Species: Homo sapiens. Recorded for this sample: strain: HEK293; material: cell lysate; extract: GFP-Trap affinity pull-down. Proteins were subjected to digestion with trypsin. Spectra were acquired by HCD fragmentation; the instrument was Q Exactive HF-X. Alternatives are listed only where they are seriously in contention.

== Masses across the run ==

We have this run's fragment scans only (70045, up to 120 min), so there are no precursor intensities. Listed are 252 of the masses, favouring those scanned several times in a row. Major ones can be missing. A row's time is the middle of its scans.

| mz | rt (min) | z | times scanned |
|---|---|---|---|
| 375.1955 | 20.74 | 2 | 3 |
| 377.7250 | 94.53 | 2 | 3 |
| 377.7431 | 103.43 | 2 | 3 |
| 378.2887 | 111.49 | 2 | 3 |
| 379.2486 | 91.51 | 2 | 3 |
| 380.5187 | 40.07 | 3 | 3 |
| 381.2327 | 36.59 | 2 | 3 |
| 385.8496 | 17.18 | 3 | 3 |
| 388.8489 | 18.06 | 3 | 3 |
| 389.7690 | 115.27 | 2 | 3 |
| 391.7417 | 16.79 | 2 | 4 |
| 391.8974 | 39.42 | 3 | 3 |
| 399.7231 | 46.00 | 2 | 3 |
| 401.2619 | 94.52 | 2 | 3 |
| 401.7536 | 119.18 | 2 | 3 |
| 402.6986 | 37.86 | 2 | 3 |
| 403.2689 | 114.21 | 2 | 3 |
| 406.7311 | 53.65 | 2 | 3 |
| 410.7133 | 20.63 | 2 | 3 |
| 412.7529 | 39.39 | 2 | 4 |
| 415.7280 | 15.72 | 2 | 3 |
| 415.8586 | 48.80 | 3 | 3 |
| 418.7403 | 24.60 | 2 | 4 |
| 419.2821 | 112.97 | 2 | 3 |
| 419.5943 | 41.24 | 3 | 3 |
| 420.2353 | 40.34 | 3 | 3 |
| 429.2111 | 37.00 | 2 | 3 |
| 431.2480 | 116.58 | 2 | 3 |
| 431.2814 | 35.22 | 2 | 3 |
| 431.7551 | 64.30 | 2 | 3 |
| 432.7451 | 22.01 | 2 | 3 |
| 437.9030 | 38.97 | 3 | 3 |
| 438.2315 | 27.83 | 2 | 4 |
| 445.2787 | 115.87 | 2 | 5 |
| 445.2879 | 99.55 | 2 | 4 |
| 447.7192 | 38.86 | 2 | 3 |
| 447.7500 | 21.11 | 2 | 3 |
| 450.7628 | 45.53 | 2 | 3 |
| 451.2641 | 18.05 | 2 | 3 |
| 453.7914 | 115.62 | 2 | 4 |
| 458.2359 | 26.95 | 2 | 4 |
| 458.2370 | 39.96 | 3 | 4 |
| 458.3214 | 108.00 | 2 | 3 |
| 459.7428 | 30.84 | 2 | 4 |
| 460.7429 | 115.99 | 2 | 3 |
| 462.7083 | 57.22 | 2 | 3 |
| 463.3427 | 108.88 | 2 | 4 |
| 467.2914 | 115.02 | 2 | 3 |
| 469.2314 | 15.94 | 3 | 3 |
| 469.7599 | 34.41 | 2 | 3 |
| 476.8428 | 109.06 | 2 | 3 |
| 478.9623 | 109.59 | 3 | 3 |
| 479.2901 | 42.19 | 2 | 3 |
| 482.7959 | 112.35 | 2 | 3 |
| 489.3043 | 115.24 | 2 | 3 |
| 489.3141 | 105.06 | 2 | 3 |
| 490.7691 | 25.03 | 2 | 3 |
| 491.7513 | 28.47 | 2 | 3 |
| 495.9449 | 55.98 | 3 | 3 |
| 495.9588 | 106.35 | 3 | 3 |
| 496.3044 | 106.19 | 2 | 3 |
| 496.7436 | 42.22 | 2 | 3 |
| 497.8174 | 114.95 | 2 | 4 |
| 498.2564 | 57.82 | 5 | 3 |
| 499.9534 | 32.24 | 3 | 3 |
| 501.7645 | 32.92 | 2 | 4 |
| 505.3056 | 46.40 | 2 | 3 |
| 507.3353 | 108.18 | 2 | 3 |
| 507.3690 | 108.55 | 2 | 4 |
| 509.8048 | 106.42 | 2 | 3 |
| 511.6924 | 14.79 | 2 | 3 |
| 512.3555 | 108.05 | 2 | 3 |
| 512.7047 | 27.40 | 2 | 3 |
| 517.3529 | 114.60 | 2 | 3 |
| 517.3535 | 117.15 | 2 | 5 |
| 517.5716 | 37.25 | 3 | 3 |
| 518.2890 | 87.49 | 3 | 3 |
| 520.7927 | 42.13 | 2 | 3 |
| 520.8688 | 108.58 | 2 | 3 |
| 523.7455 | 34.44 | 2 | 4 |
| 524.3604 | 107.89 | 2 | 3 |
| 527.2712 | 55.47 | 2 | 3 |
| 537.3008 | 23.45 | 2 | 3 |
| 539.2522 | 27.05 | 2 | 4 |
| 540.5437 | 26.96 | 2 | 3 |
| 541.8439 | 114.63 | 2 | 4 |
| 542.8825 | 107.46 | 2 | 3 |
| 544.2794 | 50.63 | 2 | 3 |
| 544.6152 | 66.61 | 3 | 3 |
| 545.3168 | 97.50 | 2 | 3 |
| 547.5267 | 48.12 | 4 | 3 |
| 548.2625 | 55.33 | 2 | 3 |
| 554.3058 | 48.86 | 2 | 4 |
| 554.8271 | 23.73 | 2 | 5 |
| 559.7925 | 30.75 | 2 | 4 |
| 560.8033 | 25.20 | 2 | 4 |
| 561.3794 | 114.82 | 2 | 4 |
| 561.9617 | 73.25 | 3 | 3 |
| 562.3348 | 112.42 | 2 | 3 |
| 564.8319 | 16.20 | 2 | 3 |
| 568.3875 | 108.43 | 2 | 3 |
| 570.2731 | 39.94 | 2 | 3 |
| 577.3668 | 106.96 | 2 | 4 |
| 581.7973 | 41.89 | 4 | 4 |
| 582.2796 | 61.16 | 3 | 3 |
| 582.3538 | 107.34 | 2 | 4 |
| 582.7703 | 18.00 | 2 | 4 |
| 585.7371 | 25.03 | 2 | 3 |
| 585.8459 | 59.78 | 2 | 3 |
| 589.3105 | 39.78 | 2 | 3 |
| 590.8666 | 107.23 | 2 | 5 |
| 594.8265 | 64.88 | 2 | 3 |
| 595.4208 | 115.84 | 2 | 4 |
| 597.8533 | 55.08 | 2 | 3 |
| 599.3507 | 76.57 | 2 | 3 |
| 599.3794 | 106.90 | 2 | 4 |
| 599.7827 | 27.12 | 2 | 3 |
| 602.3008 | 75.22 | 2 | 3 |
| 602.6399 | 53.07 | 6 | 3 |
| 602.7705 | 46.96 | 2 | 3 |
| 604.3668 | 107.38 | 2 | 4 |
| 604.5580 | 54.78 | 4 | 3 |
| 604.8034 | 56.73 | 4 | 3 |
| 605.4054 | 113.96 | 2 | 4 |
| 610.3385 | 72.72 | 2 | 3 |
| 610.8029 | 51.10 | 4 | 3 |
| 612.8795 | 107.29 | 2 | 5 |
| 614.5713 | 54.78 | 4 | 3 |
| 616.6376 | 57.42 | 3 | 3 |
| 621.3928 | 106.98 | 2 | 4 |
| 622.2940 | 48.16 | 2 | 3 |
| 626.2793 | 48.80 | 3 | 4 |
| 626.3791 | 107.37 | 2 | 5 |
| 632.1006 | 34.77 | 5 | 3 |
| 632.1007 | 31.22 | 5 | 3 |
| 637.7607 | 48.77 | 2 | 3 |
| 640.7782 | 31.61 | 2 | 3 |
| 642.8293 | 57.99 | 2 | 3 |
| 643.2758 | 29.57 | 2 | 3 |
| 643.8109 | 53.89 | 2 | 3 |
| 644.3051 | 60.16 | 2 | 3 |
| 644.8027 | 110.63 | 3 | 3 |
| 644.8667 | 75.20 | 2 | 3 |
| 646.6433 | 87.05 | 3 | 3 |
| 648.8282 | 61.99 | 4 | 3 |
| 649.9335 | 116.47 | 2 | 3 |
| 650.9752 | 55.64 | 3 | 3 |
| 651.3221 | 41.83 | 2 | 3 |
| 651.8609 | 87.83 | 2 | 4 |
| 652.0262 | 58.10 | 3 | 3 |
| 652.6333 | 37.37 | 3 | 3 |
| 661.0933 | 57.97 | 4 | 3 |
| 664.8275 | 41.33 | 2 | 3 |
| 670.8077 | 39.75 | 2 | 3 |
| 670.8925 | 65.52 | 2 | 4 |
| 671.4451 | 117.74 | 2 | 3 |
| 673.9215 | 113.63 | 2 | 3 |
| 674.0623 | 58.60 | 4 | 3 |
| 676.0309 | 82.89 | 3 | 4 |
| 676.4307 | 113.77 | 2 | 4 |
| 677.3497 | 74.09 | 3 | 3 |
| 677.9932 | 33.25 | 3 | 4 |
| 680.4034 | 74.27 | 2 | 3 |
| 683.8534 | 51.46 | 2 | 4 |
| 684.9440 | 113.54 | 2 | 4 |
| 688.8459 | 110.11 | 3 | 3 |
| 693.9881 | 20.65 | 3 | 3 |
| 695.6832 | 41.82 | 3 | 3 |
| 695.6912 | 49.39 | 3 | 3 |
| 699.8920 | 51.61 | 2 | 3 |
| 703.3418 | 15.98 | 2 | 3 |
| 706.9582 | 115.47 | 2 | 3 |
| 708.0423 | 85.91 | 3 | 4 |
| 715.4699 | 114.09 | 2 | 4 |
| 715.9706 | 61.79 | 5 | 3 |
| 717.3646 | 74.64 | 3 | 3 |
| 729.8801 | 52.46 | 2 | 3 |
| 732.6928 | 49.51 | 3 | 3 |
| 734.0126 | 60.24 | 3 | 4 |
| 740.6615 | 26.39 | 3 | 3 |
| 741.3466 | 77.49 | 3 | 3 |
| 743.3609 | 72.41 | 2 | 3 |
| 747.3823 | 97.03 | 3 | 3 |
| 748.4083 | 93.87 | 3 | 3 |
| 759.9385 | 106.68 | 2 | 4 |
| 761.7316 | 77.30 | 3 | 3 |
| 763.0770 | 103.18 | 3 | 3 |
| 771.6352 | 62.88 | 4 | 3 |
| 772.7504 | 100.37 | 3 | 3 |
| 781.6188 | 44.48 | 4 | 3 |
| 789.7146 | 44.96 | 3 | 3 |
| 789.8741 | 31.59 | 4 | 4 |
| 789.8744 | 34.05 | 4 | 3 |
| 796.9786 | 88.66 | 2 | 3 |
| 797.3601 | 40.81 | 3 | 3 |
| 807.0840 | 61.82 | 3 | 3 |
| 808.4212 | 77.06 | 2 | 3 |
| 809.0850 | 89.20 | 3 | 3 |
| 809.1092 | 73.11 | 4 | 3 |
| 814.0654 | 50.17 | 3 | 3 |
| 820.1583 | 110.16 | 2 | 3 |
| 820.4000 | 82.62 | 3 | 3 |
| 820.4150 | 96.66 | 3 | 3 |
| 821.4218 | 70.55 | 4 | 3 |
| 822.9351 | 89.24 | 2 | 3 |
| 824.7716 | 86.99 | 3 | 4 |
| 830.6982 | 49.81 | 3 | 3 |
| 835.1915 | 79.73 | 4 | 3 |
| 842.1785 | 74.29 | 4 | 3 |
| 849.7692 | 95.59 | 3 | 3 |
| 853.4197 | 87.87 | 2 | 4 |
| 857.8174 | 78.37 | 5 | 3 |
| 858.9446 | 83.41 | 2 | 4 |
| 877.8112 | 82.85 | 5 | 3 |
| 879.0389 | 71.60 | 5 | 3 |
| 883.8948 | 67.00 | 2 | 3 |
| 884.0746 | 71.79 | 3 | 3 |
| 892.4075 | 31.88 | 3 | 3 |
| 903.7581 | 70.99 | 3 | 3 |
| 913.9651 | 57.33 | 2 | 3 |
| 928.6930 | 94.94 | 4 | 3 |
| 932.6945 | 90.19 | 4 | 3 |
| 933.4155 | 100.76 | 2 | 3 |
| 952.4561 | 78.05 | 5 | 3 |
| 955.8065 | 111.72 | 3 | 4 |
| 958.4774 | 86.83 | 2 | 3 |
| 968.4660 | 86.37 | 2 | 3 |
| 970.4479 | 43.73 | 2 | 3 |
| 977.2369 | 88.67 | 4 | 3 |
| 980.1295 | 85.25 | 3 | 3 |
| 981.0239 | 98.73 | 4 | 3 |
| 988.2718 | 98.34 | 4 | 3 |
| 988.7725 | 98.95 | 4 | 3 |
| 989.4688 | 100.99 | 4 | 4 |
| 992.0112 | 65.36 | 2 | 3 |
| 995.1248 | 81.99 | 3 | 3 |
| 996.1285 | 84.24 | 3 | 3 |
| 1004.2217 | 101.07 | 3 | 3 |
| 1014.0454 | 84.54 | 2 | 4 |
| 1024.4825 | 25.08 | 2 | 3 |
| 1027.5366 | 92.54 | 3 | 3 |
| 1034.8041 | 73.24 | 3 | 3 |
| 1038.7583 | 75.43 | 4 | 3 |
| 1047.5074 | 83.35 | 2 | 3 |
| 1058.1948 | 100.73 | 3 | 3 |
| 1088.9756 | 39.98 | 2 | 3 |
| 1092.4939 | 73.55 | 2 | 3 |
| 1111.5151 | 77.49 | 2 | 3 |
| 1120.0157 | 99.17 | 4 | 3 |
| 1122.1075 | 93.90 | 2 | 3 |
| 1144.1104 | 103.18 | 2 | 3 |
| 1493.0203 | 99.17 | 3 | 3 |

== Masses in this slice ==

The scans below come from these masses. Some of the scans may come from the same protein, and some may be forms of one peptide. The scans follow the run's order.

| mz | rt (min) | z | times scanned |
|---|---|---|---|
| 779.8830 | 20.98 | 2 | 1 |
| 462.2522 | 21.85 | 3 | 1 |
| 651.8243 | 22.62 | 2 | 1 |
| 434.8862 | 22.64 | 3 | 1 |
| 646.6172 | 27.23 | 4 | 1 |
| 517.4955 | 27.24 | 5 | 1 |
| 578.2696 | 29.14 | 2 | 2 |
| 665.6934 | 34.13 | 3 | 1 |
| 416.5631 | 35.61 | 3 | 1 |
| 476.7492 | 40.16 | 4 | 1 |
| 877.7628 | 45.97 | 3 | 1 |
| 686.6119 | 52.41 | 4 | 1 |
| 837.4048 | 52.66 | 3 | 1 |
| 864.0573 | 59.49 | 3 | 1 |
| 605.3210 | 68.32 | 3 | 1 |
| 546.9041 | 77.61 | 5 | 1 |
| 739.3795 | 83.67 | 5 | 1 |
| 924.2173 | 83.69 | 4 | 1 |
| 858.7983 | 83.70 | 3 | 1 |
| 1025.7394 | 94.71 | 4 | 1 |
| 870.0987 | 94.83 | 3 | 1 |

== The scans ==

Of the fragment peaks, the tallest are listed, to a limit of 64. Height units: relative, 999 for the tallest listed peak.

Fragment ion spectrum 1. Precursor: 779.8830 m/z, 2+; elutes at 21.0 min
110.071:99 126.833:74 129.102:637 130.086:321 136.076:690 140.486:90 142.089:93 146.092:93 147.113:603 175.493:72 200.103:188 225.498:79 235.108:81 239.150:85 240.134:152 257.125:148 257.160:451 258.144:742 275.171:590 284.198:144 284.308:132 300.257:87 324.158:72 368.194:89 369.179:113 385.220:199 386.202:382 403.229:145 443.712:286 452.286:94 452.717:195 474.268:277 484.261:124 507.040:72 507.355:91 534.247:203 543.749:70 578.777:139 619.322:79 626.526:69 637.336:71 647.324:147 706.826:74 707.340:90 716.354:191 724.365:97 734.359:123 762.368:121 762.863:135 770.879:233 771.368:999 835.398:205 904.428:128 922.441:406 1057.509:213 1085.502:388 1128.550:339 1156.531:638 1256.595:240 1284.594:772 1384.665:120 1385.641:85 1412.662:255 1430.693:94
Fragment assignments:
147.113 → y1
275.171 → y2
403.229 → y3
474.268 → y4
637.336 → y5
724.365 → y6
484.261 → b5
647.324 → b6
734.359 → b7
835.398 → b8
922.441 → b9
1085.502 → b10
1156.531 → b11
578.777 → b11^2+
1284.594 → b12
1412.662 → b13
706.826 → b13^2+
129.102 → y1-H2O
130.086 → y1-NH3
257.160 → y2-H2O
258.144 → y2-NH3
385.220 → y3-H2O
386.202 → y3-NH3
707.340 → y6-NH3
1057.509 → y9-H2O
1384.665 → y13-H2O
1385.641 → y13-NH3
716.354 → b7-H2O
904.428 → b9-H2O
452.717 → b9-H2O^2+
534.247 → b10-H2O^2+
1256.595 → a12
770.879 → p-H2O^2+
771.368 → p-NH3^2+
200.103 → internal AQ
235.108 → internal YA
257.125 → internal QQ
136.076 → imm. Y
Possible peptides:
1. RAAGQYSTSYAQQK - very strong, 99%

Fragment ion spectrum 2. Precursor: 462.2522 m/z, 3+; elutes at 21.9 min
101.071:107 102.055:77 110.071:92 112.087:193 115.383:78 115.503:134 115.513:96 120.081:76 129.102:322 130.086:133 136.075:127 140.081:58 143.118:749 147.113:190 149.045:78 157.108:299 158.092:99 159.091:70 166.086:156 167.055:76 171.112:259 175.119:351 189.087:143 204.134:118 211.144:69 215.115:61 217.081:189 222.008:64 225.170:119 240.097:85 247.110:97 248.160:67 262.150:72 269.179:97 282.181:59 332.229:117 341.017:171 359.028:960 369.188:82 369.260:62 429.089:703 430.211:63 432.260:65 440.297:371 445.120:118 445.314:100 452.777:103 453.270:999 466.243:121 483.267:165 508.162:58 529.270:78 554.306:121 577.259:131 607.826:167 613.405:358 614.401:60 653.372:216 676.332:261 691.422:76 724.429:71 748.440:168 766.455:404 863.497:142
Fragment assignments:
147.113 → y1
204.134 → y2
332.229 → y3
445.314 → y4
613.405 → y6
607.826 → y11^2+
171.112 → b2
129.102 → y1-H2O
130.086 → y1-NH3
724.429 → y7-NH3
143.118 → a2
101.071 → imm. Q
102.055 → imm. E
Possible peptides:
1. AVSEEQQPALKGK - very strong, 99%

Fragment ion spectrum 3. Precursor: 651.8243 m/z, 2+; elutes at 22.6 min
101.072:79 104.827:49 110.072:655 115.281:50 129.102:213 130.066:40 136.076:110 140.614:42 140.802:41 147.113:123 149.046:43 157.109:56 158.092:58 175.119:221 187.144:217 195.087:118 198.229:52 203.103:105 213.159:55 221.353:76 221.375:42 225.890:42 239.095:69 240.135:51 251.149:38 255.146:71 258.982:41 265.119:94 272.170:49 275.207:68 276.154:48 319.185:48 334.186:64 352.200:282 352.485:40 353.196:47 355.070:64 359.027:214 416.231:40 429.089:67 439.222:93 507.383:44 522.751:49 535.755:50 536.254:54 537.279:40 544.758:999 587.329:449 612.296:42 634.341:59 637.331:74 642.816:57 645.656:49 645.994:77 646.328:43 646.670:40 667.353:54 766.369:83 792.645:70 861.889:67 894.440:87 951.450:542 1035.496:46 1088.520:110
Fragment assignments:
175.119 → y1
272.170 → y2
637.331 → y5
766.369 → y6
894.440 → y7
951.450 → y8
1088.520 → y9
544.758 → y9^2+
352.200 → b3
537.279 → b5
157.109 → y1-H2O
158.092 → y1-NH3
255.146 → y2-NH3
535.755 → y9-H2O^2+
536.254 → y9-NH3^2+
334.186 → b3-H2O
187.144 → a2
642.816 → p-H2O^2+
195.087 → internal HG
251.149 → internal LH
265.119 → internal TY
101.072 → imm. Q
110.072 → imm. H
136.076 → imm. Y
Possible peptides:
1. TLHGQETYTPR - very strong, 99%

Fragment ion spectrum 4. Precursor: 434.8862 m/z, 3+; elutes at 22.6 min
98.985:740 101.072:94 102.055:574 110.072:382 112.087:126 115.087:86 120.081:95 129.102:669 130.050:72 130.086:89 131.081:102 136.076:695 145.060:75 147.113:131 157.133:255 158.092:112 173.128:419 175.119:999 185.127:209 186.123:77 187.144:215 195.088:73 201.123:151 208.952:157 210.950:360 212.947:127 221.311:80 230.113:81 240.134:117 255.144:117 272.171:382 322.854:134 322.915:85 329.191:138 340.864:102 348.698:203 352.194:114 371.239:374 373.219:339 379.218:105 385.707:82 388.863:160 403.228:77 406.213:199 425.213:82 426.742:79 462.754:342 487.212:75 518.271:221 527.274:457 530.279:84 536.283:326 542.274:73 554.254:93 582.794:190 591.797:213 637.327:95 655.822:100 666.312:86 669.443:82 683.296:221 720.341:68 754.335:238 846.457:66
The same neutral mass as scan 3, in a different charge state and at about the same time. Recurring here: scan 3's b3, y1, y2 and y5.
Fragment assignments:
175.119 → y1
272.171 → y2
373.219 → y3
536.283 → y4
637.327 → y5
352.194 → b3
666.312 → b6
158.092 → y1-NH3
255.144 → y2-NH3
518.271 → y4-H2O
187.144 → a2
101.072 → imm. Q
102.055 → imm. E
110.072 → imm. H
112.087 → imm. R-NH3
136.076 → imm. Y
Possible peptides:
1. TLHGQETYTPR - very strong, 99%

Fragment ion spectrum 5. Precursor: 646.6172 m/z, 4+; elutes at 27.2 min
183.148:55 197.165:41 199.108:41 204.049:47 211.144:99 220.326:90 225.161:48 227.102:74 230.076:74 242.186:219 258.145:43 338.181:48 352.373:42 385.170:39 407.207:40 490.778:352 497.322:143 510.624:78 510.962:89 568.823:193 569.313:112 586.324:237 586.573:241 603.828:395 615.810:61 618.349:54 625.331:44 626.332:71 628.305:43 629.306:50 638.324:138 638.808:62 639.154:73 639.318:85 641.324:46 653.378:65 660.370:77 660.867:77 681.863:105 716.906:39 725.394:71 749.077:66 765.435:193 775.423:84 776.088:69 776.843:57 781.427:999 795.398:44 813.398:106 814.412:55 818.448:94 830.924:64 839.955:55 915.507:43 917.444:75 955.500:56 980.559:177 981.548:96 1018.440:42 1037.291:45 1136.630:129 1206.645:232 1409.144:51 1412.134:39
Fragment assignments:
497.322 → y4
980.559 → y8
490.778 → y8^2+
1206.645 → y10
603.828 → y10^2+
660.370 → y11^2+
716.906 → y12^2+
765.435 → y13^2+
510.624 → y13^3+
653.378 → y17^3+
725.394 → y19^3+
749.077 → y20^3+
781.427 → y21^3+
586.324 → y21^4+
618.349 → y22^4+
242.186 → b2
915.507 → b17^2+
225.161 → b2-NH3
183.148 → internal PL-CO
199.108 → internal PE-CO
211.144 → internal PL
227.102 → internal PE
258.145 → internal EK
385.170 → internal PATD
510.962 → y13^3+ 13C
586.573 → y21^4+ 13C
660.867 → y11^2+ 13C
Possible peptides:
1. LKPATDKDGKPLLPEPEEKPKPR - very strong, 99%

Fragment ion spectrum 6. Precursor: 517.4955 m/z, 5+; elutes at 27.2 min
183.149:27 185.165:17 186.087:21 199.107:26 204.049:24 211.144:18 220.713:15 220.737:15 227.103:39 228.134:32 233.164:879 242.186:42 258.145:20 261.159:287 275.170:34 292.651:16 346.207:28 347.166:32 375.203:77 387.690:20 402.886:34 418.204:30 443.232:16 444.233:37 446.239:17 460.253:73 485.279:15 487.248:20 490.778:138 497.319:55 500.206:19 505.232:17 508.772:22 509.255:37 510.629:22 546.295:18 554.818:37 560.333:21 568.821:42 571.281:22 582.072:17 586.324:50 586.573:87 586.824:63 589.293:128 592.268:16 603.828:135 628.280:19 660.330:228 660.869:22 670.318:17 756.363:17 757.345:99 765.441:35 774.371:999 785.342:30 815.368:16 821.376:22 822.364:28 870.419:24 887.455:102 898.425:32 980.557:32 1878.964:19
The same neutral mass as scan 5, at another charge and at about the same time. The peaks in common include scan 5's b2, y4, y8, y8^2+, y10^2+, y13^2+ and y13^3+.
Fragment assignments:
497.319 → y4
980.557 → y8
490.778 → y8^2+
603.828 → y10^2+
402.886 → y10^3+
765.441 → y13^2+
510.629 → y13^3+
242.186 → b2
546.295 → y9-H2O^2+
Possible peptides:
1. LKPATDKDGKPLLPEPEEKPKPR - weak, 60%
Further peaks fit a co-eluting peptide: FLNAENAQK (2+, m/z 517.77): b2 261.159, y2 275.170, y3 346.207, b3 375.203, b4 446.239, y4 460.253, y5 589.293, y6 660.330, y7 774.371, y8 887.455

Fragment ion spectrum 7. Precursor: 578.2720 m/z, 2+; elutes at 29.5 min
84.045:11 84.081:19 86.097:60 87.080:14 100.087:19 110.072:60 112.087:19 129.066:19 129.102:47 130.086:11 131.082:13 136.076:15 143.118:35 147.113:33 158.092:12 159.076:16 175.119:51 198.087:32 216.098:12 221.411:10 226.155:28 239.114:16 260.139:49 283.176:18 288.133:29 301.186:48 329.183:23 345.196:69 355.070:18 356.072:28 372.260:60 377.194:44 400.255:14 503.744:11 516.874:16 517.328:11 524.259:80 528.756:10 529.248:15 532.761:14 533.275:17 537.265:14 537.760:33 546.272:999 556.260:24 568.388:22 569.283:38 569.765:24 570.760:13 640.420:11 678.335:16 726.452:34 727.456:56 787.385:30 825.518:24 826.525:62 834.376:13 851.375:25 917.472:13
Fragment assignments:
175.119 → y1
377.194 → y5^2+
288.133 → b2
834.376 → b6
158.092 → y1-NH3
345.196 → y5-CH4SO^2+
851.375 → y6-NH3
260.139 → a2
546.272 → p-CH4SO^2+
569.765 → p-NH3^2+
84.045 → imm. Q-NH3
112.087 → imm. R-NH3
Possible peptides:
1. TWDRFQM(ox)R - strong, 90%
Further peaks fit a co-eluting peptide: GTGIVSAPVPKK (2+, m/z 577.35): y1 147.113, b2 159.076, b3 216.098, b4 329.183, y3 372.260, y7 726.452, y8 825.518

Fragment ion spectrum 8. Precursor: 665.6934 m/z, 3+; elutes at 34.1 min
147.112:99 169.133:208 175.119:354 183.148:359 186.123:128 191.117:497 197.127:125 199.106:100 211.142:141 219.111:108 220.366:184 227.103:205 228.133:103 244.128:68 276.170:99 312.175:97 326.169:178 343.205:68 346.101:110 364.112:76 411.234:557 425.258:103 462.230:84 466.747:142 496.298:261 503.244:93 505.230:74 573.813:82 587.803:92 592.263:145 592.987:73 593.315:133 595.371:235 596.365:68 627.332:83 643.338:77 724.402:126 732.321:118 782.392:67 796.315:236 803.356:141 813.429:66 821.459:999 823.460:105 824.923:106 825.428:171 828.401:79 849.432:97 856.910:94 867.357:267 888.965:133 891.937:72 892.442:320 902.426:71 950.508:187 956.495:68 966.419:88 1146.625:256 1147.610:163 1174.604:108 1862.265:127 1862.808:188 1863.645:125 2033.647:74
Fragment assignments:
175.119 → y1
312.175 → y2
425.258 → y3
496.298 → y4
595.371 → y5
724.402 → y6
821.459 → y7
411.234 → y7^2+
950.508 → y8
1146.625 → y10
573.813 → y10^2+
824.923 → y15^2+
888.965 → y16^2+
592.987 → y16^3+
219.111 → b2
462.230 → b4
849.432 → b8
1174.604 → b11
587.803 → b11^2+
466.747 → y8-H2O^2+
627.332 → b12-H2O^2+
191.117 → a2
169.133 → internal PV-CO
186.123 → internal GK
197.127 → internal PV
199.106 → internal TP
227.103 → internal EP
244.128 → internal KD
276.170 → internal FK
326.169 → internal PVE
825.428 → y15^2+ 13C
Possible peptides:
1. AFKDTGKTPVEPEVAIHR - very strong, 99%

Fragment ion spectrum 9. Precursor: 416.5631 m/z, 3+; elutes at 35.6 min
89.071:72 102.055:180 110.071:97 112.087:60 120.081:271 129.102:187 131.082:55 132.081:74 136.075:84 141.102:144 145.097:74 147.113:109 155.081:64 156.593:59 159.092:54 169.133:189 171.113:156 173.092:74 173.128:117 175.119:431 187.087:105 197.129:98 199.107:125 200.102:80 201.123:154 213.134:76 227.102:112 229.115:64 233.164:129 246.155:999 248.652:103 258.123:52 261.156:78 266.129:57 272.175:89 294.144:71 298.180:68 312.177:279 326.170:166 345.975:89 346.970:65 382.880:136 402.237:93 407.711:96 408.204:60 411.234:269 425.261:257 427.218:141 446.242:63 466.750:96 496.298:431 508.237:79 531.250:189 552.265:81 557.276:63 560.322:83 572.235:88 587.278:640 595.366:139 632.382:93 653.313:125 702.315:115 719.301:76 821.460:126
Relative to scan 8, the neutral mass is about 747.39 Da lighter. Shared peaks include scan 8's y1, y2, y3, y4, y5, y7 and y7^2+. Moved by the same mass: that scan's b11 to 427.218 (b4 here).
Fragment assignments:
175.119 → y1
312.177 → y2
156.593 → y2^2+
425.261 → y3
213.134 → y3^2+
496.298 → y4
248.652 → y4^2+
595.366 → y5
821.460 → y7
411.234 → y7^2+
382.880 → y10^3+
199.107 → b2
427.218 → b4
653.313 → b6
466.750 → y8-H2O^2+
171.113 → a2
326.170 → internal PVE
552.265 → internal PVEPE
102.055 → imm. E
110.071 → imm. H
112.087 → imm. R-NH3
Possible peptides:
1. TPVEPEVAIHR - very strong, 99%

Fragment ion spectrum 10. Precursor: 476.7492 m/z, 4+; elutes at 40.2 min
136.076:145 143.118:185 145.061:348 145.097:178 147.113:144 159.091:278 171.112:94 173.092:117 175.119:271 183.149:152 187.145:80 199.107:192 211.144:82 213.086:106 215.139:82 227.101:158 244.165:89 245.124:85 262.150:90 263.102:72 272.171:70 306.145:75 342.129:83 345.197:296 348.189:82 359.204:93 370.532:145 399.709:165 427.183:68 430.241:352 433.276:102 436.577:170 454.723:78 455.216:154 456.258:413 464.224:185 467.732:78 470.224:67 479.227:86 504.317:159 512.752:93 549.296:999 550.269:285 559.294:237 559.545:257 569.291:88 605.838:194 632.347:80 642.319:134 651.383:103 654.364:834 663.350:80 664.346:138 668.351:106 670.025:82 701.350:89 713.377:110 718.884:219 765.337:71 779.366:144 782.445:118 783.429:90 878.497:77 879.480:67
Fragment assignments:
147.113 → y1
433.276 → y4
145.097 → y4^3+
504.317 → y5
651.383 → y6
879.480 → y8
701.350 → y13-H2O^2+
Possible peptides:
1. LQKDNDPDVDLFAGTKK - strong, 90%
Further peaks fit a co-eluting peptide: DKFTDSAIAMNSK (3+, m/z 476.57): y3 348.189, y4 479.227, y6 663.350, b7 765.337

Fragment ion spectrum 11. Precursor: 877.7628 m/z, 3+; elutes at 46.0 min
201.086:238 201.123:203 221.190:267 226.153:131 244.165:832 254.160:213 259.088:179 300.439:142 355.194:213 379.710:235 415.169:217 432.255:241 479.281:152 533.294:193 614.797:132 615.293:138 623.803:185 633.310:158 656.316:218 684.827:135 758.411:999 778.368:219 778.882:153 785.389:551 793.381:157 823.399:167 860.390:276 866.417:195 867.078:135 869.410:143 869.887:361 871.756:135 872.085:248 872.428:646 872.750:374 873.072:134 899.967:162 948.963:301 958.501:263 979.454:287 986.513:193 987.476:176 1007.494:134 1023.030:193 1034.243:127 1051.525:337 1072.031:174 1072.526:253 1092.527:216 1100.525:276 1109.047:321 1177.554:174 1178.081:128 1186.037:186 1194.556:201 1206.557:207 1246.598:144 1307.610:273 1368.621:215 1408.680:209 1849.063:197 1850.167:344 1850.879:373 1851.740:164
Fragment assignments:
244.165 → y2
958.501 → y18^2+
1023.030 → y19^2+
1051.525 → y20^2+
1109.047 → y21^2+
785.389 → y22^3+
823.399 → y23^3+
415.169 → b3
1194.556 → b22^2+
226.153 → y2-H2O
355.194 → y3-H2O
1100.525 → y21-NH3^2+
1186.037 → b22-NH3^2+
871.756 → p-H2O^3+
872.085 → p-NH3^3+
Possible peptides:
1. YNHDGEAGRLEAFGQGESVLKEPK - weak, 60%

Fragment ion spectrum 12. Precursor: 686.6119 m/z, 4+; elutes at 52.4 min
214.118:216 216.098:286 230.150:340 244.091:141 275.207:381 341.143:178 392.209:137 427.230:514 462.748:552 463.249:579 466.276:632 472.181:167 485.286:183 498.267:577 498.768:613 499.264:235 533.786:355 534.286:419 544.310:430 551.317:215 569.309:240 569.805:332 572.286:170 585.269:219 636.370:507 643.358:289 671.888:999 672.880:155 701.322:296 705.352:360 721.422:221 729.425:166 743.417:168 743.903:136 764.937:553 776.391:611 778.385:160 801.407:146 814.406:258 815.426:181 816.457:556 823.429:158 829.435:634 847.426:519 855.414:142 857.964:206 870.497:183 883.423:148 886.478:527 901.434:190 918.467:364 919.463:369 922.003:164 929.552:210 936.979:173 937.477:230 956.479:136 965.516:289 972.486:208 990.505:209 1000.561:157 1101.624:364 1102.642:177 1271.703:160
Fragment assignments:
275.207 → y2
544.310 → y5
729.425 → y7
816.457 → y8
929.552 → y9
1101.624 → y11
551.317 → y11^2+
636.370 → y13^2+
671.888 → y14^2+
721.422 → y15^2+
764.937 → y16^2+
857.964 → y18^2+
886.478 → y19^2+
922.003 → y20^2+
965.516 → y21^2+
230.150 → b2
701.322 → b6
814.406 → b7
901.434 → b8
972.486 → b9
216.098 → internal SAG
244.091 → internal GGE
341.143 → internal PQD
585.269 → internal PQDMI
Possible peptides:
1. TKPQDMISAGGESVAGITAISGKPGDKK - very strong, 99%

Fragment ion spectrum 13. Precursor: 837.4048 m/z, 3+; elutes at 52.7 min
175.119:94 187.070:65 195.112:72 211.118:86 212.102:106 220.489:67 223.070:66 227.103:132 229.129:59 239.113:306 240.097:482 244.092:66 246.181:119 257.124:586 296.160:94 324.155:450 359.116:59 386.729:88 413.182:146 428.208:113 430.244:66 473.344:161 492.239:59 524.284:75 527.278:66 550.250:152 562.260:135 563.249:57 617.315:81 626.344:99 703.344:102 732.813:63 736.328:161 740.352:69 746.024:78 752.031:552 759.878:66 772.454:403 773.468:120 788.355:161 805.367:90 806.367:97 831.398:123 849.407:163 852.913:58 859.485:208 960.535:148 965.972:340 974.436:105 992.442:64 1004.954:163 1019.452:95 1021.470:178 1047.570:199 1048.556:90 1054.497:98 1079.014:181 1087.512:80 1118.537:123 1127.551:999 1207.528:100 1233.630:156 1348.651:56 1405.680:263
Fragment assignments:
246.181 → y2
473.344 → y4
772.454 → y7
386.729 → y7^2+
859.485 → y8
430.244 → y8^2+
960.535 → y9
1047.570 → y10
524.284 → y10^2+
1233.630 → y12
617.315 → y12^2+
1348.651 → y13
1405.680 → y14
703.344 → y14^2+
759.878 → y15^2+
852.913 → y16^2+
965.972 → y18^2+
1079.014 → y20^2+
1127.551 → y21^2+
752.031 → y21^3+
257.124 → b2
806.367 → b7
992.442 → b8
1021.470 → y19-H2O^2+
1118.537 → y21-H2O^2+
239.113 → b2-H2O
240.097 → b2-NH3
562.260 → b5-H2O
563.249 → b5-NH3
788.355 → b7-H2O
974.436 → b8-H2O
1087.512 → b9-H2O
229.129 → a2
831.398 → p-H2O^3+
187.070 → internal GE
195.112 → internal PP
227.103 → internal PE
324.155 → internal PPE
359.116 → internal GDGE
413.182 → internal PEW
527.278 → internal PSDKV
550.250 → internal PPEPE
736.328 → internal PPEPEW
Possible peptides:
1. QQPPEPEWIGDGESTSPSDKVVK - very strong, 99%

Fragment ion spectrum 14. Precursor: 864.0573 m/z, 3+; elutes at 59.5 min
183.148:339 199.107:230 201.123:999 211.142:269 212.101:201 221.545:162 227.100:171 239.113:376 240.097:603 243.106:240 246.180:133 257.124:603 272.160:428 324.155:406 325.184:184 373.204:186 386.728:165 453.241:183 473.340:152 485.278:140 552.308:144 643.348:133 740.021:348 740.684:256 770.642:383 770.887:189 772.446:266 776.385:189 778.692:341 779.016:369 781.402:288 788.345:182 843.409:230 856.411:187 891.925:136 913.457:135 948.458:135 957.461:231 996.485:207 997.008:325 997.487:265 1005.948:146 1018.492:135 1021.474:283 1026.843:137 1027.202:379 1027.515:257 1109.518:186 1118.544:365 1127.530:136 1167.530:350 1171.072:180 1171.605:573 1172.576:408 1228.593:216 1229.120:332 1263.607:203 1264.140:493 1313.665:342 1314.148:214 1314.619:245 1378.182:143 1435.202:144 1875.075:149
Relative to scan 13, this peptide measures about 79.96 Da heavier. Recurring here: that scan's b2, y2, y4, y7 and y7^2+. Moved by the same mass, divided by the ion's charge: that scan's y10 to 1127.530, y18^2+ to 1005.948, y21^2+ to 1167.530.
Fragment assignments:
246.180 → y2
473.340 → y4
772.446 → y7
386.728 → y7^2+
1127.530 → y10
1005.948 → y18^2+
1167.530 → y21^2+
257.124 → b2
1109.518 → y10-H2O
1021.474 → y19-H3PO4^2+
1118.544 → y21-H3PO4^2+
239.113 → b2-H2O
240.097 → b2-NH3
788.345 → b7-H2O
324.155 → internal PPE
Possible peptides:
1. QQPPEPEWIGDGESTS(ph)PSDKVVK - moderate, 70%
2. QQPPEPEWIGDGES(ph)TSPSDKVVK - very weak, 10%
Same sequence; the site is what is uncertain.

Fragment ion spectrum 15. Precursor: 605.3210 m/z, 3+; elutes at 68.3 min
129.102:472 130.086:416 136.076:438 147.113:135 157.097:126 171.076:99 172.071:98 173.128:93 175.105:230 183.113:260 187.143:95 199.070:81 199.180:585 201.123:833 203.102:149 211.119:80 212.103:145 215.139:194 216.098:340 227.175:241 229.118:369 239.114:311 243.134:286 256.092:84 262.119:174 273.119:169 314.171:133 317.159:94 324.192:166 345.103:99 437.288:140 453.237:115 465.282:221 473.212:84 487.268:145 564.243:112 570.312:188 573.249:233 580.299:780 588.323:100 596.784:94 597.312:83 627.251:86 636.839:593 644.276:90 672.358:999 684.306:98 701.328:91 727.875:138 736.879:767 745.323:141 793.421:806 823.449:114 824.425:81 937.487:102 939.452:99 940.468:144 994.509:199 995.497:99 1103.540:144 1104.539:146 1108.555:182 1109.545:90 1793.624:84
Fragment assignments:
487.268 → y8^2+
580.299 → y10^2+
636.839 → y11^2+
672.358 → y12^2+
736.879 → y13^2+
793.421 → y14^2+
229.118 → b2
727.875 → y13-H2O^2+
324.192 → b3-H2O
453.237 → b4-H2O
201.123 → a2
314.171 → internal LEA
Possible peptides:
1. EVLEALGEVMVSRPRE - strong, 90%

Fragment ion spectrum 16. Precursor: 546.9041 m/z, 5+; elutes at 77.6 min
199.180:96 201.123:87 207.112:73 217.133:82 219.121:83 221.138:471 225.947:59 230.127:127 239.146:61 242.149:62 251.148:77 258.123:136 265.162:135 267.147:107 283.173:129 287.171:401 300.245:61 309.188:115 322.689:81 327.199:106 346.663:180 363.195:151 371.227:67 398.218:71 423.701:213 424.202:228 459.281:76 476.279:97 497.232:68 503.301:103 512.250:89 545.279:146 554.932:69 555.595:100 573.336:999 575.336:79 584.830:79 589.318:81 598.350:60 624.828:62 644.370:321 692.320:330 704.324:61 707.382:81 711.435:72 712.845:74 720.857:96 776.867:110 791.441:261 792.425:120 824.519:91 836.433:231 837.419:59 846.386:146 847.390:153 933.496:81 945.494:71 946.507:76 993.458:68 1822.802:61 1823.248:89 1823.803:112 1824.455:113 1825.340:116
Fragment assignments:
712.845 → y11^2+
776.867 → y12^2+
598.350 → b6
711.435 → b7
824.519 → b8
704.324 → y11-NH3^2+
Possible peptides:
1. KGLLGELILLQQQIQEHEEEARR - weak, 60%

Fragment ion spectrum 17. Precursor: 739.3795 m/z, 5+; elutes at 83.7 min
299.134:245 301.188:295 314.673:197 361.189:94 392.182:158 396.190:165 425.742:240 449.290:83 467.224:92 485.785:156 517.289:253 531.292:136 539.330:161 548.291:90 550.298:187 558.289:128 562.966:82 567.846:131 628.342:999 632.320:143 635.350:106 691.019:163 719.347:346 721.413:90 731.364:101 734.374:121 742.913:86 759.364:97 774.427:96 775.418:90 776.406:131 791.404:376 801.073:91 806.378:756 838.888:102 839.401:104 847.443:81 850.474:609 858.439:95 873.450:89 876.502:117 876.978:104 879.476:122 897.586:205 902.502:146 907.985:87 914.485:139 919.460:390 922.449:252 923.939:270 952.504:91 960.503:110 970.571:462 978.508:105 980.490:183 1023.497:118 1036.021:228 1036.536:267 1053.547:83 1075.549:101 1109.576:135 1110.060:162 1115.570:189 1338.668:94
Fragment assignments:
517.289 → y4
632.320 → y5
719.347 → y6
806.378 → y7
919.460 → y8
1075.549 → y10
952.504 → b8
1115.570 → b9
558.289 → b9^2+
776.406 → b13^2+
914.485 → b15^2+
978.508 → b16^2+
1036.021 → b17^2+
691.019 → b17^3+
1109.576 → b18^2+
873.450 → b22^3+
Possible peptides:
1. LTTHKEELYPKNPYLQDFLSAEGVLSSDGVWR - strong, 90%
Further peaks fit a co-eluting peptide: DLYANTVLSGGTTMYPGIADR (3+, m/z 739.03): b3 392.182, y6 628.342, y7 791.404, y8 922.449

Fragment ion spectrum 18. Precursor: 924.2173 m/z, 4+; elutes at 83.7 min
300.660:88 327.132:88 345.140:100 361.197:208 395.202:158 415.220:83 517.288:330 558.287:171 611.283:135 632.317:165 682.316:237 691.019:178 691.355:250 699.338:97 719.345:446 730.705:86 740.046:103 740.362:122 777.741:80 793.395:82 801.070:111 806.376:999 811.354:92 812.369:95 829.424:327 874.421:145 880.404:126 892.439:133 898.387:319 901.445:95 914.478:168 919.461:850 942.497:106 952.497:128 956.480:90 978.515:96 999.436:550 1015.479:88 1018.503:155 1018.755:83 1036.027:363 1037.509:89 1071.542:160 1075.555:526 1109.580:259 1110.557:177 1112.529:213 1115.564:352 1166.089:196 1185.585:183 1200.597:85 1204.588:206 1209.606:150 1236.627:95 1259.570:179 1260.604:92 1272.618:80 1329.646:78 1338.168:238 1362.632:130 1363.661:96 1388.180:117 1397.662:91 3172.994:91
Fragment assignments:
361.197 → y2
517.288 → y4
632.317 → y5
719.345 → y6
806.376 → y7
919.461 → y8
1075.555 → y10
1204.588 → y11
1071.542 → y19^2+
952.497 → b8
1115.564 → b9
558.287 → b9^2+
914.478 → b15^2+
978.515 → b16^2+
1036.027 → b17^2+
691.019 → b17^3+
1109.580 → b18^2+
740.046 → b18^3+
1166.089 → b19^2+
777.741 → b19^3+
1209.606 → b20^2+
1338.168 → b23^2+
892.439 → b23^3+
901.445 → y8-H2O
1200.597 → b20-H2O^2+
1236.627 → b21-NH3^2+
1329.646 → b23-NH3^2+
345.140 → internal SAEG
395.202 → internal HKE
691.355 → b17^3+ 13C
Possible peptides:
1. LTTHKEELYPKNPYLQDFLSAEGVLSSDGVWR isolated at M+1 - very strong, 99%

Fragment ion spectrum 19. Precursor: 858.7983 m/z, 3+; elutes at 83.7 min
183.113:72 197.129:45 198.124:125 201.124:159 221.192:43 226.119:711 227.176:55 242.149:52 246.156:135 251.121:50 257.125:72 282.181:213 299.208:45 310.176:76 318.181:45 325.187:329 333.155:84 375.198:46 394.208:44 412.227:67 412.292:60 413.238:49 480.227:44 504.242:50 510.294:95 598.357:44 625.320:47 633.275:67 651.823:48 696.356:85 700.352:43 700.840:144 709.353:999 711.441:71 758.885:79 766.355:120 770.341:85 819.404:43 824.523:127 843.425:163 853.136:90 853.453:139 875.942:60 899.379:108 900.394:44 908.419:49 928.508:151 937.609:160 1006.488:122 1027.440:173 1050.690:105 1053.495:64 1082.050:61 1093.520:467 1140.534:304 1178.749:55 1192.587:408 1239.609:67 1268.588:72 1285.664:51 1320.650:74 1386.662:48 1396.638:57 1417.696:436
Fragment assignments:
246.156 → y2
375.198 → y3
504.242 → y4
633.275 → y5
770.341 → y6
899.379 → y7
1027.440 → y8
1140.534 → y9
1268.588 → y10
1396.638 → y11
819.404 → y13^2+
875.942 → y14^2+
1082.050 → y18^2+
299.208 → b3
412.292 → b4
598.357 → b6
711.441 → b7
824.523 → b8
937.609 → b9
1050.690 → b10
1178.749 → b11
282.181 → b3-NH3
853.136 → p-NH3^3+
413.238 → internal LLGE
Possible peptides:
1. KGLLGELILLQQQIQEHEEEAR - very strong, 99%

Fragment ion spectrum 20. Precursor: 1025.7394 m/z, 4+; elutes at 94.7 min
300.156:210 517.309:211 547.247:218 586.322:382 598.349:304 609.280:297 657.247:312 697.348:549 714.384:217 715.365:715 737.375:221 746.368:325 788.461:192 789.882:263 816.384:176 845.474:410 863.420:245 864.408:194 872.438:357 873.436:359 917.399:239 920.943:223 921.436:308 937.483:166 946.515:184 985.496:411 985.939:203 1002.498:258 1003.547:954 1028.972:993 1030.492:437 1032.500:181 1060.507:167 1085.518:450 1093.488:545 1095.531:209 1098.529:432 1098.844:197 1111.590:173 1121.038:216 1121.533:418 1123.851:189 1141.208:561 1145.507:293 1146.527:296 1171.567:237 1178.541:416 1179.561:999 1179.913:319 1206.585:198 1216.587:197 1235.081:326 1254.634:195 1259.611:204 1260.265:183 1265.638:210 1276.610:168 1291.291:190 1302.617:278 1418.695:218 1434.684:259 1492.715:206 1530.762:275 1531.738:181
Fragment assignments:
609.280 → y5
737.375 → y6
937.483 → y8
1434.684 → y13
746.368 → y14^2+
789.882 → y15^2+
863.420 → y16^2+
920.943 → y17^2+
1028.972 → y19^2+
1085.518 → y20^2+
1121.038 → y21^2+
1178.541 → y22^2+
1235.081 → y23^2+
715.365 → b6
816.384 → b14^2+
697.348 → b6-H2O
864.408 → b15-NH3^2+
921.436 → b16-H2O^2+
1121.533 → b20-H2O^2+
1179.561 → b21-NH3^2+
300.156 → internal LDA
657.247 → internal PPMSED
Possible peptides:
1. ESKEQLPPMSEDFLLDALSEDFSGPQNASSLKFEDAK - strong, 90%

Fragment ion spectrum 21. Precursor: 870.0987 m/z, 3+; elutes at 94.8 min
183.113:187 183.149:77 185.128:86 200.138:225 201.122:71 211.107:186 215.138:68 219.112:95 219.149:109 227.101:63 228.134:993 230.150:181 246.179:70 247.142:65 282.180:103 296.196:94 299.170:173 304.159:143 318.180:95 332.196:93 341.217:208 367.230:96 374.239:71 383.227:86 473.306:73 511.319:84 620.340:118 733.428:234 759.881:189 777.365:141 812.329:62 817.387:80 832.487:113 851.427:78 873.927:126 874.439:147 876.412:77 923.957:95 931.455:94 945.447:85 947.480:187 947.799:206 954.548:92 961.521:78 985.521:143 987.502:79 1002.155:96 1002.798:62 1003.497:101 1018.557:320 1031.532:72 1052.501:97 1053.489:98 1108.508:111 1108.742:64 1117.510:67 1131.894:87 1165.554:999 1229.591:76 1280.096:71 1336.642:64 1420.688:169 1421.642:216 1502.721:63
Fragment assignments:
246.179 → y2
374.239 → y3
473.306 → y4
620.340 → y5
733.428 → y6
832.487 → y7
1018.557 → y9
945.447 → b8
1108.508 → b9
Possible peptides:
1. TTEQDLKEYFSTFGEVLM(ox)VQVK - strong, 90%

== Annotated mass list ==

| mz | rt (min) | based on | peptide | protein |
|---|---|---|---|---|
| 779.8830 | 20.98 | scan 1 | RAAGQYSTSYAQQK | OPA1 (or a close relative) |
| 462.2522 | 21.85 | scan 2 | AVSEEQQPALKGK | ABCF1 |
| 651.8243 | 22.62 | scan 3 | TLHGQETYTPR | MSTO1 |
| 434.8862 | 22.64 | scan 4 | TLHGQETYTPR | MSTO1 |
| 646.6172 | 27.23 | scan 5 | LKPATDKDGKPLLPEPEEKPKPR | CAST |
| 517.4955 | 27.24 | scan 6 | LKPATDKDGKPLLPEPEEKPKPR (uncertain) | CAST, if the peptide is right |
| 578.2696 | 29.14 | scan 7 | TWDRFQM(ox)R | RPS20 |
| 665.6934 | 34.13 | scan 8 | AFKDTGKTPVEPEVAIHR | RPS20 |
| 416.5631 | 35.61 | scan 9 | TPVEPEVAIHR | RPS20 |
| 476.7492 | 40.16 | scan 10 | LQKDNDPDVDLFAGTKK | WASHC2A (or a close relative) |
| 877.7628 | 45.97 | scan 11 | YNHDGEAGRLEAFGQGESVLKEPK (uncertain) | MSTO1, if the peptide is right |
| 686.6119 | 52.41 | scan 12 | TKPQDMISAGGESVAGITAISGKPGDKK | CAST |
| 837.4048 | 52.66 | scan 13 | QQPPEPEWIGDGESTSPSDKVVK | ABCF1 |
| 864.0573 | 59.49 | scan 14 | QQPPEPEWIGDGESTS(ph)PSDKVVK (site uncertain) | ABCF1 |
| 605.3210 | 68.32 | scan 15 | EVLEALGEVMVSRPRE | ABCF1 |
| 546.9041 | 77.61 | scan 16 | KGLLGELILLQQQIQEHEEEARR (uncertain) | OPA1 (or a close relative), if the peptide is right |
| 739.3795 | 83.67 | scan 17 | LTTHKEELYPKNPYLQDFLSAEGVLSSDGVWR | MSTO1 |
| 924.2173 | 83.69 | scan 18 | LTTHKEELYPKNPYLQDFLSAEGVLSSDGVWR isolated at M+1 | MSTO1 |
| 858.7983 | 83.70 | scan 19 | KGLLGELILLQQQIQEHEEEAR | OPA1 (or a close relative) |
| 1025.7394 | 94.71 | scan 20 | ESKEQLPPMSEDFLLDALSEDFSGPQNASSLKFEDAK | CAST |
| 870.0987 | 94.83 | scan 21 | TTEQDLKEYFSTFGEVLM(ox)VQVK | TARDBP |

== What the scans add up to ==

- Scans 1 and 19: 2 peptides of Isoform 2 of Dynamin-like GTPase OPA1, mitochondrial (OPA1, O60313-2). These scans cover residues 208-243 of its 997 residues. Each could also come from a close relative. Scan 16 may belong here too.
- Scans 2, 13, 14 and 15: 3 peptides of ATP-binding cassette sub-family F member 1 (ABCF1, Q8NE71). These scans cover residues 7-29, 164-176 and 830-845 of its 845 residues.
- Scans 3, 4, 17 and 18: 2 peptides of Protein misato homolog 1 (MSTO1, Q9BUK6). These scans cover residues 56-66 and 101-132 of its 570 residues. Scan 11 may belong here too.
- Scans 5, 12 and 20: 3 peptides of Calpastatin (CAST, P20810). These scans cover residues 101-128, 341-363 and 498-534 of its 708 residues. Scan 6 may belong here too.
- Scans 7, 8 and 9: 3 peptides of Small ribosomal subunit protein uS10 (RPS20, P60866). These scans cover residues 2-19 and 76-83 of its 119 residues.